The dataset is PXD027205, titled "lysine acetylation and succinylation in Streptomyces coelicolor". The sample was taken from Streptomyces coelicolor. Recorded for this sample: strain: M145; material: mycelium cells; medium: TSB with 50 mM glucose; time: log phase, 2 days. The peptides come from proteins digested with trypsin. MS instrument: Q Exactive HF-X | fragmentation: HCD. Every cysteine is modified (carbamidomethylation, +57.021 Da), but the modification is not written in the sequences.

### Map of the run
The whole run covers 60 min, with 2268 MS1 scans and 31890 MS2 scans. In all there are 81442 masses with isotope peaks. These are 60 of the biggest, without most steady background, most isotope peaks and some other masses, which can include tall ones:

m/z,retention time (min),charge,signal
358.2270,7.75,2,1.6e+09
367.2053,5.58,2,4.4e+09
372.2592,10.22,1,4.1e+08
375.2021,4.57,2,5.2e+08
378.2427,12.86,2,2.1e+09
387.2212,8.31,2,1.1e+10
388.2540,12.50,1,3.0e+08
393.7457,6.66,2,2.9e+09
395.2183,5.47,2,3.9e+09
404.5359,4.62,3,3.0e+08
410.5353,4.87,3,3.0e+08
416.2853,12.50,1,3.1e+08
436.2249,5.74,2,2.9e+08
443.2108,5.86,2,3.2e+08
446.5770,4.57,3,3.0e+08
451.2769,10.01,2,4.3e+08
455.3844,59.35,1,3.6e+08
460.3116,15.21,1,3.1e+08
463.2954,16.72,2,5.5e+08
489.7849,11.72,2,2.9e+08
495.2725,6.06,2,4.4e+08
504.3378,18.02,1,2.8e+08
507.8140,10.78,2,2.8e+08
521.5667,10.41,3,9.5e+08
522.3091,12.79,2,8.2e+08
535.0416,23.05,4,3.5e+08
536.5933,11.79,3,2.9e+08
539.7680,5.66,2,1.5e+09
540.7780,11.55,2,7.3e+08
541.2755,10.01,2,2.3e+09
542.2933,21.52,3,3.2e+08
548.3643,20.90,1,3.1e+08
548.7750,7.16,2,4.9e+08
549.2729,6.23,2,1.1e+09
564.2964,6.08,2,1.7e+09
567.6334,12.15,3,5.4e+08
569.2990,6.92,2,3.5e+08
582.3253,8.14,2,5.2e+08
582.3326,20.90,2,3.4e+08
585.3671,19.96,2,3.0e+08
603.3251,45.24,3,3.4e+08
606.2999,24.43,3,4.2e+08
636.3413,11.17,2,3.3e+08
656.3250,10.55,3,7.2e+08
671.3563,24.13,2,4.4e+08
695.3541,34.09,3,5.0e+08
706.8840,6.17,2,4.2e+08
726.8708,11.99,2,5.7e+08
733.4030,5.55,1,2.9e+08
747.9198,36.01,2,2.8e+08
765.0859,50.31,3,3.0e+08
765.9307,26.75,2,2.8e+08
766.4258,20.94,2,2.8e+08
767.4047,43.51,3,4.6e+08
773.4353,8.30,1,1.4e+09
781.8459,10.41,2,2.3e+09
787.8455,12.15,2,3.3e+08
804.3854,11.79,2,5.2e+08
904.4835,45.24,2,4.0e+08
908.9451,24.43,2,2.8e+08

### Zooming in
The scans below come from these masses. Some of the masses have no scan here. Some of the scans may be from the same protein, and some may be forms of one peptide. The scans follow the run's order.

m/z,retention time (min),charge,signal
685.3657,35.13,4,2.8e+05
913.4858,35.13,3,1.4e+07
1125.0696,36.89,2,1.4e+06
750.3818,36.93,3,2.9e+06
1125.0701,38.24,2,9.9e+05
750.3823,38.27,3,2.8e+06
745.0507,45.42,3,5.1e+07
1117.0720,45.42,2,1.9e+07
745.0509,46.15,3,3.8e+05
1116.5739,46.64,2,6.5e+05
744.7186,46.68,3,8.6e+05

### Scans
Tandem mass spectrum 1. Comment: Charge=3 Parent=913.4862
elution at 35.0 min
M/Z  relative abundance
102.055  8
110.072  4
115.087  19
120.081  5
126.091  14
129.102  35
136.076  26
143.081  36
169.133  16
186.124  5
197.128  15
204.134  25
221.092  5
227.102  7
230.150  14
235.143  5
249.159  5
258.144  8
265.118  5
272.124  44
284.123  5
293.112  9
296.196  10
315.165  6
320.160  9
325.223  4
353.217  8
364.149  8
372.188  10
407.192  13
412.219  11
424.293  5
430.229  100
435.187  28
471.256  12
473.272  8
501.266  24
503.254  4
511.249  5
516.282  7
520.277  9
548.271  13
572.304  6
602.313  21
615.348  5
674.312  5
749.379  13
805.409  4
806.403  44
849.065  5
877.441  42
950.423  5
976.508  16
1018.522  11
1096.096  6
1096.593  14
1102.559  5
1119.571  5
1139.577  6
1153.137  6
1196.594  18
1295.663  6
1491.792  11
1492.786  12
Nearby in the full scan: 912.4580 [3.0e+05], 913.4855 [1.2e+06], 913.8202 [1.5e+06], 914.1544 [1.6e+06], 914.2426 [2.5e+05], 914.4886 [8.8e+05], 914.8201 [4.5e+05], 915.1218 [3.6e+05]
Assignments:
204.134 y2 +GK
430.229 y4 +PE
501.266 y5 +A
602.313 y6 +T
749.379 y7 +F
806.403 y8 +G
877.441 y9 +A
976.508 y10 +V
1139.577 y11 +Y
1196.594 y12 +G
1295.663 y13 +V
1491.792 y15 +PV
1096.096 y21^2
143.081 b2 +AA
272.124 b3 +E
435.187 b4 +Y
548.271 b5 +I
805.409 b7 +SK[Acetyl]
1018.522 b9 +NV
1119.571 b10 +T
129.102 y1-18
186.124 y2-18
315.165 y3-18
412.219 y4-18
115.087 a2
407.192 a4
520.277 a5
169.133 int. PV-28
197.128 int. PV
221.092 int. GY
227.102 int. PE
230.150 int. TK
258.144 int. SK[Acetyl]
265.118 int. EY-28
284.123 int. PEG
293.112 int. EY
296.196 int. PVV
320.160 int. VGY
325.223 int. KPV
353.217 int. PVVG
364.149 int. AEY
372.188 int. SK[Acetyl]N
424.293 int. KPVV
471.256 int. SK[Acetyl]NV
516.282 int. PVVGY
615.348 int. PVVGYV
102.055 immonium E
120.081 immonium F
126.091 immonium K(ac)-17
136.076 immonium Y
1096.593 y21^2 iso1
1492.786 y15 iso1
What it could be:
  AAEYISK[Acetyl]NVTKPVVGYVAGFTAPEGK	confident

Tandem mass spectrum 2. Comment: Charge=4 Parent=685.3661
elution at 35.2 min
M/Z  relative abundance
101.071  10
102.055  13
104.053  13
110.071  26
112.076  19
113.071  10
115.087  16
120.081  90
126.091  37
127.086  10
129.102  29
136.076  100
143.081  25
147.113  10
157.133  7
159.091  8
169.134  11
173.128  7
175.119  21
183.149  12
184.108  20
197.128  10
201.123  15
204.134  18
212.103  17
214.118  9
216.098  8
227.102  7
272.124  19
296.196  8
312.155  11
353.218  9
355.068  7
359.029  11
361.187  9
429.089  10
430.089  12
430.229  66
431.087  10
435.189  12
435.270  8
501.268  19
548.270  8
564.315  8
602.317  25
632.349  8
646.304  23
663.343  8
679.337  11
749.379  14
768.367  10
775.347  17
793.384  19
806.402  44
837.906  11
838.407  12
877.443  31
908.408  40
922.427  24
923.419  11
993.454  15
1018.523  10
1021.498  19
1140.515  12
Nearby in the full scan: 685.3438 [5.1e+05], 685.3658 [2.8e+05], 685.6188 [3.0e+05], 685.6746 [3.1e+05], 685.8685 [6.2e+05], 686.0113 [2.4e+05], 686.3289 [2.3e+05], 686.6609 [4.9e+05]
The same neutral mass as scan 1, in a different charge state and at about the same time. Shared peaks include scan 1's b9, y2, y4, y5, y6, y7, y8 and y9.
Assignments:
147.113 y1 +K
204.134 y2 +G
430.229 y4 +PE
501.268 y5 +A
602.317 y6 +T
749.379 y7 +F
806.402 y8 +G
877.443 y9 +A
143.081 b2 +AA
272.124 b3 +E
435.189 b4 +Y
548.270 b5 +I
1018.523 b9
129.102 y1-18
115.087 a2
169.134 int. PV-28
173.128 int. IS-28
197.128 int. PV
201.123 int. IS
214.118 int. NV
227.102 int. PE
296.196 int. PVV
353.218 int. PVVG
102.055 immonium E
120.081 immonium F
126.091 immonium K(ac)-17
136.076 immonium Y
What it could be:
  AAEYISK[Acetyl]NVTKPVVGYVAGFTAPEGK	probable
  AAEYISKNVTK[Acetyl]PVVGYVAGFTAPEGK	unlikely

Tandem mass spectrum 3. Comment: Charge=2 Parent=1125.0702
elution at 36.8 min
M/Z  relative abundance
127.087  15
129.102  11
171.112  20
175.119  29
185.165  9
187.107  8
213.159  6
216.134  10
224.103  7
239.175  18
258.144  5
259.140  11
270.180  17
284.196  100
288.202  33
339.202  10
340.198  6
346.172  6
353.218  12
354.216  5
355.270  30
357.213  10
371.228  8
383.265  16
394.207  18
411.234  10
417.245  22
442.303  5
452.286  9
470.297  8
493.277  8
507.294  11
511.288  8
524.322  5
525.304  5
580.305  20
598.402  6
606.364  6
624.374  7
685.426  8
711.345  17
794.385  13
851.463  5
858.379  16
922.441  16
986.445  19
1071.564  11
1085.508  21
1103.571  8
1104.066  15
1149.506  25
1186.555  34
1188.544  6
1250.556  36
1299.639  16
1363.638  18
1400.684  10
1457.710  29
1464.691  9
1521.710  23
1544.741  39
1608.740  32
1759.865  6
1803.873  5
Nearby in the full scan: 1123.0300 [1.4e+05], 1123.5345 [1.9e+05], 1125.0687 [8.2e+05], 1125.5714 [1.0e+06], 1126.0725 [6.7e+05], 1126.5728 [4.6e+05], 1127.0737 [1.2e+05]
Assignments:
175.119 y1 +R
288.202 y2 +L
417.245 y3 +E
580.305 y4 +Y
711.345 y5 +M
858.379 y6 +M[Oxidation]
986.445 y7 +Q
1149.506 y8 +Y
1250.556 y9 +T
1363.638 y10 +L
1464.691 y11 +T
1521.710 y12 +G
1608.740 y13 +S
171.112 b2 +IG
284.196 b3 +L
383.265 b4 +V
470.297 b5 +S
794.385 y6-64
922.441 y7-64
1085.508 y8-64
1186.555 y9-64
1299.639 y10-64
1400.684 y11-64
1457.710 y12-64
1544.741 y13-64
452.286 b5-18
355.270 a4
442.303 a5
185.165 int. LV-28
187.107 int. VS
213.159 int. LV
258.144 int. SK[Acetyl]
270.180 int. GLV
339.202 int. VSK[Acetyl]-18
357.213 int. VSK[Acetyl]
What it could be:
  IGLVSK[Acetyl]SGTLTYQM[Oxidation]MYELR isolated at M+1	probable
  IGLVSK[Acetyl]SGTLTYQMM[Oxidation]YELR isolated at M+1	unlikely

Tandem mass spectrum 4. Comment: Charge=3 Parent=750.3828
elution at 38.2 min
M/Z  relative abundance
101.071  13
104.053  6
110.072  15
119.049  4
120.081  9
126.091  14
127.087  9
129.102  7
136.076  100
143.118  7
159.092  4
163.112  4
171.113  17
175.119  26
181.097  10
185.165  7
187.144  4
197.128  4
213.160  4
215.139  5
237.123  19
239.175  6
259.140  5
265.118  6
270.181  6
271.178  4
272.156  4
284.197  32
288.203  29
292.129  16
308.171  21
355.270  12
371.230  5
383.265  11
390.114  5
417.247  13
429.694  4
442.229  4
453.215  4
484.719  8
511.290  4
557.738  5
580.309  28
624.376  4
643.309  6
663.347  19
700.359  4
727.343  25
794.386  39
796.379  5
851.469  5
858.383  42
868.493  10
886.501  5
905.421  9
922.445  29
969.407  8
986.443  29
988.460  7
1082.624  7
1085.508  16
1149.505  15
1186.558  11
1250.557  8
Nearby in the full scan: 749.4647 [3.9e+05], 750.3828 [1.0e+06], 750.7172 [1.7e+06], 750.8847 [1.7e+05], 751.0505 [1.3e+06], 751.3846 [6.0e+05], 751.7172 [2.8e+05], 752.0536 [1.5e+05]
Assignments:
175.119 y1 +R
288.203 y2 +L
417.247 y3 +E
580.309 y4 +Y
727.343 y5 +M[Oxidation]
858.383 y6 +M
429.694 y6^2
986.443 y7 +Q
1149.505 y8 +Y
1250.557 y9 +T
171.113 b2 +IG
284.197 b3 +L
383.265 b4 +V
886.501 b9
271.178 y2-17
663.347 y5-64
794.386 y6-64
922.445 y7-64
484.719 y7-18^2
1085.508 y8-64
1186.558 y9-64
624.376 b6-17
868.493 b9-18
1082.624 b11-18
143.118 a2
355.270 a4
185.165 int. LV-28
187.144 int. TL-28
197.128 int. TL-18
213.160 int. LV
215.139 int. TL
237.123 int. TY-28
259.140 int. SK[Carbamyl]
265.118 int. TY
270.181 int. GLV
292.129 int. YQ
101.071 immonium Q
104.053 immonium M
136.076 immonium Y
What it could be:
  IGLVSK[Carbamyl]SGTLTYQMM[Oxidation]YELR	probable

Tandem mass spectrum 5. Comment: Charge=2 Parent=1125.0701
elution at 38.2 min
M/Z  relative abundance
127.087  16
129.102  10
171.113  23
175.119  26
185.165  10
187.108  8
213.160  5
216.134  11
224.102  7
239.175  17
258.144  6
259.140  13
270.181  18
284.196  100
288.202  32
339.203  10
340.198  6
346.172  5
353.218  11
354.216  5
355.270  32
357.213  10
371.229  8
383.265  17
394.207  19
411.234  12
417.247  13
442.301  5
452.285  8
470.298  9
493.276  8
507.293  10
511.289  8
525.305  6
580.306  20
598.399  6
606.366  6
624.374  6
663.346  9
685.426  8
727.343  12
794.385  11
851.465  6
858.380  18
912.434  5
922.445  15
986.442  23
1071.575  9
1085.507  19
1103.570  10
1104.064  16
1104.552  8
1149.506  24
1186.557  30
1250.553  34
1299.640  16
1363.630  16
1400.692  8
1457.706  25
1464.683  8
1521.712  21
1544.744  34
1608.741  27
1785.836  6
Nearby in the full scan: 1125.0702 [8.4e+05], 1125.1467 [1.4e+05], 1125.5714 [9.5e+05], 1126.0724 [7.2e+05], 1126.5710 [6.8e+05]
Assignments:
175.119 y1 +R
288.202 y2 +L
417.247 y3 +E
580.306 y4 +Y
727.343 y5 +M[Oxidation]
858.380 y6 +M
986.442 y7 +Q
1149.506 y8 +Y
1250.553 y9 +T
1363.630 y10 +L
1464.683 y11 +T
1521.712 y12 +G
1608.741 y13 +S
171.113 b2 +IG
284.196 b3 +L
383.265 b4 +V
470.298 b5 +S
663.346 y5-64
794.385 y6-64
922.445 y7-64
1085.507 y8-64
1186.557 y9-64
1299.640 y10-64
1400.692 y11-64
1457.706 y12-64
1544.744 y13-64
452.285 b5-18
355.270 a4
442.301 a5
185.165 int. LV-28
187.108 int. VS
213.160 int. LV
258.144 int. SK[Acetyl]
270.181 int. GLV
339.203 int. VSK[Acetyl]-18
357.213 int. VSK[Acetyl]
What it could be:
  IGLVSK[Acetyl]SGTLTYQMM[Oxidation]YELR isolated at M+1	probable

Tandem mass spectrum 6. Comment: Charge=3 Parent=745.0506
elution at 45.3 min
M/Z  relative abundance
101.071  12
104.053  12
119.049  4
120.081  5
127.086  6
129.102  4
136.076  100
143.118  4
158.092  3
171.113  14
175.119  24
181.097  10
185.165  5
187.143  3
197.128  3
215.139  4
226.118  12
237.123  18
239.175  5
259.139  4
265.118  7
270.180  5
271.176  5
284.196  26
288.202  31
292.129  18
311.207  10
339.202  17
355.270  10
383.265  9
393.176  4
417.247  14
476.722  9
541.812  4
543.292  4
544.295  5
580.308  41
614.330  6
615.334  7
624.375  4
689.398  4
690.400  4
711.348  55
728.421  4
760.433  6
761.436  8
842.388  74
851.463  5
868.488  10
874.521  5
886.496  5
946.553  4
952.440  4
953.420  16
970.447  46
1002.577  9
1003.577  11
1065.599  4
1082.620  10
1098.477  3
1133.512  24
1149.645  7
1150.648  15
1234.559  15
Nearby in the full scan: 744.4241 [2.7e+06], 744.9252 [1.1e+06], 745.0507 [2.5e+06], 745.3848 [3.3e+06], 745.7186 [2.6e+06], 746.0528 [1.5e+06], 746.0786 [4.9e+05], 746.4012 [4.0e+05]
Against scan 4, the neutral mass is about 16.00 Da lighter. Recurring here: scan 4's b2, b3, b4, b9, y1, y2, y3 and y4. Moved by the same mass: scan 4's y5 to 711.348, y6 to 842.388, y7 to 970.447, y8 to 1133.512, y9 to 1234.559.
Assignments:
175.119 y1 +R
288.202 y2 +L
417.247 y3 +E
580.308 y4 +Y
711.348 y5 +M
842.388 y6 +M
970.447 y7 +Q
1133.512 y8 +Y
1234.559 y9 +T
171.113 b2 +IG
284.196 b3 +L
383.265 b4 +V
886.496 b9
158.092 y1-17
271.176 y2-17
952.440 y7-18
953.420 y7-17
476.722 y7-18^2
624.375 b6-17
868.488 b9-18
1082.620 b11-18
541.812 b11-18^2
143.118 a2
355.270 a4
187.143 int. TL-28
197.128 int. TL-18
215.139 int. TL
237.123 int. TY-28
259.139 int. SK[Carbamyl]
265.118 int. TY
270.180 int. GLV
292.129 int. YQ
393.176 int. TYQ
101.071 immonium Q
104.053 immonium M
136.076 immonium Y
What it could be:
  IGLVSK[Carbamyl]SGTLTYQMMYELR	probable

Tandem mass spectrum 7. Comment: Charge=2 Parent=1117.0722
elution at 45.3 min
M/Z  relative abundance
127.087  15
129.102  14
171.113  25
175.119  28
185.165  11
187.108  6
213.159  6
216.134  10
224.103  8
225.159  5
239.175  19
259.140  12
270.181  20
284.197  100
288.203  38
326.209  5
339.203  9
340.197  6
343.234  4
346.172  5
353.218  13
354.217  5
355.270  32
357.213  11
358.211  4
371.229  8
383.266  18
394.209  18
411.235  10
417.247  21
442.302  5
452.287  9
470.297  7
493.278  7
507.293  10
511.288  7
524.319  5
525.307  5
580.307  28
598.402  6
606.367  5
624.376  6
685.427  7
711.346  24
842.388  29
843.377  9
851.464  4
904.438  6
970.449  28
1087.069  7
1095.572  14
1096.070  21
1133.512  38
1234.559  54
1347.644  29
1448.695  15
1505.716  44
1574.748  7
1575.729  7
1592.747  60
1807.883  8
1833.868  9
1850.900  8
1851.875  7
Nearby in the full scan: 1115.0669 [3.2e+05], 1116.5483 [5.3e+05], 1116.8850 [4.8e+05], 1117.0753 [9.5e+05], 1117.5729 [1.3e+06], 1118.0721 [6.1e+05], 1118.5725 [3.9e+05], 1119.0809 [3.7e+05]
Same neutral mass as scan 6, at another charge and at about the same time. Recurring here: scan 6's y2, y3, y4, y5, y6, y7, y8 and y9.
Assignments:
175.119 y1 +R
288.203 y2 +L
417.247 y3 +E
580.307 y4 +Y
711.346 y5 +M
842.388 y6 +M
970.449 y7 +Q
1133.512 y8 +Y
1234.559 y9 +T
1347.644 y10 +L
1448.695 y11 +T
1505.716 y12 +G
1592.747 y13 +S
171.113 b2 +IG
284.197 b3 +L
383.266 b4 +V
470.297 b5 +S
1575.729 y13-17
452.287 b5-18
624.376 b6-17
355.270 a4
442.302 a5
185.165 int. LV-28
187.108 int. VS
213.159 int. LV
259.140 int. SK[Carbamyl]
270.181 int. GLV
340.197 int. VSK[Carbamyl]-18
346.172 int. SK[Carbamyl]S
357.213 int. GLVS
358.211 int. VSK[Carbamyl]
What it could be:
  IGLVSK[Carbamyl]SGTLTYQMMYELR	probable

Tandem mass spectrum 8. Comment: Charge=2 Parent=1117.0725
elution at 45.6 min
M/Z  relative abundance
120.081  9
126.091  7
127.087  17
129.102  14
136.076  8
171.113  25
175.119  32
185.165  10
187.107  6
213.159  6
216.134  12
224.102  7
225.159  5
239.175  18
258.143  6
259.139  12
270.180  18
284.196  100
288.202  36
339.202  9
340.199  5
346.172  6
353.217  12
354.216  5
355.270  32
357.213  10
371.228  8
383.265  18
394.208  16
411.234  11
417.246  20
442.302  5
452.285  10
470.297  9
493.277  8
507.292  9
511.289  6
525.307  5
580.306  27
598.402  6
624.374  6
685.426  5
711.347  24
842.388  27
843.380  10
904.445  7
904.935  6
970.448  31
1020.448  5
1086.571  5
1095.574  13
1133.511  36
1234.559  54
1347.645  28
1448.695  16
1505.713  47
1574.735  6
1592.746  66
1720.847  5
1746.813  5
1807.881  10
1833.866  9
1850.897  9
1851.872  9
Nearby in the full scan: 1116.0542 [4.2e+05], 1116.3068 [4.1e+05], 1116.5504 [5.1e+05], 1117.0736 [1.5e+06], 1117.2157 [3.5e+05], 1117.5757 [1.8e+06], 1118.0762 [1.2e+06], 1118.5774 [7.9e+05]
Assignments:
175.119 y1 +R
288.202 y2 +L
417.246 y3 +E
580.306 y4 +Y
711.347 y5 +M
842.388 y6 +M
970.448 y7 +Q
1133.511 y8 +Y
1234.559 y9 +T
1347.645 y10 +L
1448.695 y11 +T
1505.713 y12 +G
1592.746 y13 +S
171.113 b2 +IG
284.196 b3 +L
383.265 b4 +V
470.297 b5 +S
1574.735 y13-18
452.285 b5-18
355.270 a4
442.302 a5
185.165 int. LV-28
187.107 int. VS
213.159 int. LV
258.143 int. SK[Acetyl]
270.180 int. GLV
339.202 int. VSK[Acetyl]-18
357.213 int. VSK[Acetyl]
126.091 immonium K(ac)-17
136.076 immonium Y
What it could be:
  IGLVSK[Acetyl]SGTLTYQMMYELR isolated at M+1	confident

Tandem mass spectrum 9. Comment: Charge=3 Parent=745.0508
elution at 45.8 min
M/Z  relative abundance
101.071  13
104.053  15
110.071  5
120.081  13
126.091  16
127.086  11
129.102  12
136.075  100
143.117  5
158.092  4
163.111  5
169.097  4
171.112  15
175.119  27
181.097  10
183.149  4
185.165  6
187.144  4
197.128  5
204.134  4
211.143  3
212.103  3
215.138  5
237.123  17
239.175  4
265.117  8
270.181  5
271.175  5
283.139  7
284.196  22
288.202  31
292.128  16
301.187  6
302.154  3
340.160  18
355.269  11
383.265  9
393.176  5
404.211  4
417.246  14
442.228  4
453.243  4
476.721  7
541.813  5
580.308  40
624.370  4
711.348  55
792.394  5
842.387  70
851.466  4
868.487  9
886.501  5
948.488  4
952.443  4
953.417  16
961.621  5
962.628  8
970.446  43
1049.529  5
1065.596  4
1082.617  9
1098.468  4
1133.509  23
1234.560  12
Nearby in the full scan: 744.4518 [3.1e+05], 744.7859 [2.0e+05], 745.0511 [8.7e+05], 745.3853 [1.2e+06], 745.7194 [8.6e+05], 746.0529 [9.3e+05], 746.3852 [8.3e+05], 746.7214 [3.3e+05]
Same precursor as scan 6. Recurring here: scan 6's y2, y3, y4, y5, y6, y7, y8 and y9.
Assignments:
175.119 y1 +R
288.202 y2 +L
417.246 y3 +E
580.308 y4 +Y
711.348 y5 +M
842.387 y6 +M
970.446 y7 +Q
1133.509 y8 +Y
1234.560 y9 +T
171.112 b2 +IG
284.196 b3 +L
383.265 b4 +V
886.501 b9
158.092 y1-17
271.175 y2-17
952.443 y7-18
953.417 y7-17
476.721 y7-18^2
624.370 b6-17
868.487 b9-18
1082.617 b11-18
541.813 b11-18^2
143.117 a2
355.269 a4
187.144 int. TL-28
197.128 int. TL-18
215.138 int. TL
237.123 int. TY-28
265.117 int. TY
270.181 int. GLV
292.128 int. YQ
393.176 int. TYQ
101.071 immonium Q
104.053 immonium M
136.075 immonium Y
What it could be:
  IGLVSK[Carbamyl]SGTLTYQMMYELR	probable

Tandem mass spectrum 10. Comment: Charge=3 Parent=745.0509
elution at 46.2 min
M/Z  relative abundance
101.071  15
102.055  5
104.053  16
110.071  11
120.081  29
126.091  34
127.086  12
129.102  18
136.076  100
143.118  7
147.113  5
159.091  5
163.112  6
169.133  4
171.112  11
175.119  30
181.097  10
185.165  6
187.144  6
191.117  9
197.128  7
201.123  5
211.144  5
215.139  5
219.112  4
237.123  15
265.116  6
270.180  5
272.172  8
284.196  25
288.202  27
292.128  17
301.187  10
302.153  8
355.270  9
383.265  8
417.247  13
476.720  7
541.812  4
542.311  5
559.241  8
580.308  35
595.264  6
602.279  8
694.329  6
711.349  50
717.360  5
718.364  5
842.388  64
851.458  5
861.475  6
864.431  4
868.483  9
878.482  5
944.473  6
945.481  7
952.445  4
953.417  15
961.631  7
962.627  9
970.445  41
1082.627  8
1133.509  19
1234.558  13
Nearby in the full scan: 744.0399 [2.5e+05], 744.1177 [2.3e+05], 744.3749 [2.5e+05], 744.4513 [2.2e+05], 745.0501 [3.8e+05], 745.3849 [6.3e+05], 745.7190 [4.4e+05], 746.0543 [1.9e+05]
Assignments:
175.119 y1 +R
288.202 y2 +L
417.247 y3 +E
580.308 y4 +Y
711.349 y5 +M
842.388 y6 +M
970.445 y7 +Q
1133.509 y8 +Y
1234.558 y9 +T
171.112 b2 +IG
284.196 b3 +L
383.265 b4 +V
952.445 y7-18
953.417 y7-17
476.720 y7-18^2
868.483 b9-17
541.812 b11-17^2
143.118 a2
355.270 a4
187.144 int. TL-28
197.128 int. TL-18
215.139 int. TL
237.123 int. TY-28
265.116 int. TY
270.180 int. GLV
292.128 int. YQ
101.071 immonium Q
102.055 immonium E
104.053 immonium M
126.091 immonium K(ac)-17
136.076 immonium Y
542.311 b11-17^2 iso1
What it could be:
  IGLVSK[Acetyl]SGTLTYQMMYELR isolated at M+1	confident

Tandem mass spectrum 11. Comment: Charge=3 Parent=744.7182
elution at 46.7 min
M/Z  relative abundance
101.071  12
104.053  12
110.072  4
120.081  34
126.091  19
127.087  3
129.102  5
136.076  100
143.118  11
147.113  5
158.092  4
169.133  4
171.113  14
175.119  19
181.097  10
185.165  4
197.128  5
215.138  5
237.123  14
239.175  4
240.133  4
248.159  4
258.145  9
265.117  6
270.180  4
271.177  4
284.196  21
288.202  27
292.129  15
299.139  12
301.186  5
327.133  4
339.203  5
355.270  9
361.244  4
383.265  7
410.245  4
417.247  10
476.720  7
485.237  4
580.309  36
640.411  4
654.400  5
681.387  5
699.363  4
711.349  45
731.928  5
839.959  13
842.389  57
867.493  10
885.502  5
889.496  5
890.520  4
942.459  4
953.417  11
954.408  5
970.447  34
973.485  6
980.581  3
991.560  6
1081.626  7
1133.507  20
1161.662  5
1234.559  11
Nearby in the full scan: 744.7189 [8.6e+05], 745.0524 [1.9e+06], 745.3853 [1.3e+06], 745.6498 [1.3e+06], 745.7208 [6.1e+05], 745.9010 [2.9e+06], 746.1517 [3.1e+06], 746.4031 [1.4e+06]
Compared with scan 7, the neutral mass is about 1.00 Da lighter. The peaks in common include that scan's y2, y3, y4, y5, y6, y7, y8 and y9.
Assignments:
175.119 y1 +R
288.202 y2 +L
417.247 y3 +E
580.309 y4 +Y
711.349 y5 +M
842.389 y6 +M
970.447 y7 +Q
1133.507 y8 +Y
1234.559 y9 +T
171.113 b2 +IG
284.196 b3 +L
383.265 b4 +V
885.502 b9
158.092 y1-17
271.177 y2-17
953.417 y7-17
476.720 y7-18^2
867.493 b9-18
980.581 b10-18
1081.626 b11-18
143.118 a2
355.270 a4
197.128 int. TL-18
215.138 int. TL
237.123 int. TY-28
240.133 int. SK[Acetyl]-18
258.145 int. SK[Acetyl]
265.117 int. TY
270.180 int. GLV
292.129 int. YQ
101.071 immonium Q
104.053 immonium M
126.091 immonium K(ac)-17
136.076 immonium Y
What it could be:
  IGLVSK[Acetyl]SGTLTYQMMYELR	confident

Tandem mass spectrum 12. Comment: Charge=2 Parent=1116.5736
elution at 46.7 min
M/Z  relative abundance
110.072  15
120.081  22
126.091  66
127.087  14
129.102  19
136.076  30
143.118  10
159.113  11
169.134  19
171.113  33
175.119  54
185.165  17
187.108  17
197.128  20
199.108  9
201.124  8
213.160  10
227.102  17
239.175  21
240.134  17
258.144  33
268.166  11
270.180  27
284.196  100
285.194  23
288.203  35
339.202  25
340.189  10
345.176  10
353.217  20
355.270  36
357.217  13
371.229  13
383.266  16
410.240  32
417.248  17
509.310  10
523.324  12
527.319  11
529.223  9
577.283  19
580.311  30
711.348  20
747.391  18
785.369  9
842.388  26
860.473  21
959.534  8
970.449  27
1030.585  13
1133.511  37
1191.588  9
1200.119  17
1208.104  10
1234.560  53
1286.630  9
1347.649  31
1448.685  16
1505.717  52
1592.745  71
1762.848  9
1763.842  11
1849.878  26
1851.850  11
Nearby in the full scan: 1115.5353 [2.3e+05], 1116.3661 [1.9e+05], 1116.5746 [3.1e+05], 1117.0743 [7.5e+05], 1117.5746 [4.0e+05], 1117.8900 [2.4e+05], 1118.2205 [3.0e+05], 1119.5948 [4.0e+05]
The same neutral mass as scan 11, in a different charge state and at about the same time. Recurring here: that scan's y2, y3, y4, y5, y6, y7, y8 and y9.
Assignments:
175.119 y1 +R
288.203 y2 +L
417.248 y3 +E
580.311 y4 +Y
711.348 y5 +M
842.388 y6 +M
970.449 y7 +Q
1133.511 y8 +Y
1234.560 y9 +T
1347.649 y10 +L
1448.685 y11 +T
1505.717 y12 +G
1592.745 y13 +S
1762.848 y14 +K[Acetyl]
1849.878 y15 +S
171.113 b2 +IG
284.196 b3 +L
383.266 b4 +V
143.118 a2
355.270 a4
159.113 int. VS-28
185.165 int. LV-28
187.108 int. VS
213.160 int. LV
240.134 int. SK[Acetyl]-18
258.144 int. SK[Acetyl]
270.180 int. GLV
345.176 int. SK[Acetyl]S
126.091 immonium K(ac)-17
136.076 immonium Y
1763.842 y14 iso1
What it could be:
  IGLVSK[Acetyl]SGTLTYQMMYELR	confident

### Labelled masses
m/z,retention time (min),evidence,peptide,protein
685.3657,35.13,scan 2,AAEYISK[Acetyl]NVTKPVVGYVAGFTAPEGK (site uncertain),sucD
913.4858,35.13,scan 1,AAEYISK[Acetyl]NVTKPVVGYVAGFTAPEGK,sucD
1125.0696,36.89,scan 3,IGLVSK[Acetyl]SGTLTYQM[Oxidation]MYELR isolated at M+1 (site uncertain),sucD
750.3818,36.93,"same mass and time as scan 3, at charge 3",IGLVSK[Acetyl]SGTLTYQM[Oxidation]MYELR isolated at M+1 (site uncertain),sucD
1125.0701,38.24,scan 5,IGLVSK[Acetyl]SGTLTYQMM[Oxidation]YELR isolated at M+1,sucD
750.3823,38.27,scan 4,IGLVSK[Carbamyl]SGTLTYQMM[Oxidation]YELR,sucD
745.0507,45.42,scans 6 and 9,IGLVSK[Carbamyl]SGTLTYQMMYELR,sucD
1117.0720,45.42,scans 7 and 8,IGLVSK[Acetyl]SGTLTYQMMYELR isolated at M+1,sucD
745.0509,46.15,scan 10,IGLVSK[Acetyl]SGTLTYQMMYELR isolated at M+1,sucD
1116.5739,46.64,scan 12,IGLVSK[Acetyl]SGTLTYQMMYELR,sucD
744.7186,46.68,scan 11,IGLVSK[Acetyl]SGTLTYQMMYELR,sucD

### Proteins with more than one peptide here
- Scans 1, 2, 3, 4, 5, 6, 7, 8, 9, 10, 11 and 12: 2 peptides of Succinate--CoA ligase [ADP-forming] subunit alpha (sucD, Q9KY55). These scans cover residues 154-172 and 222-247 of its 294 residues.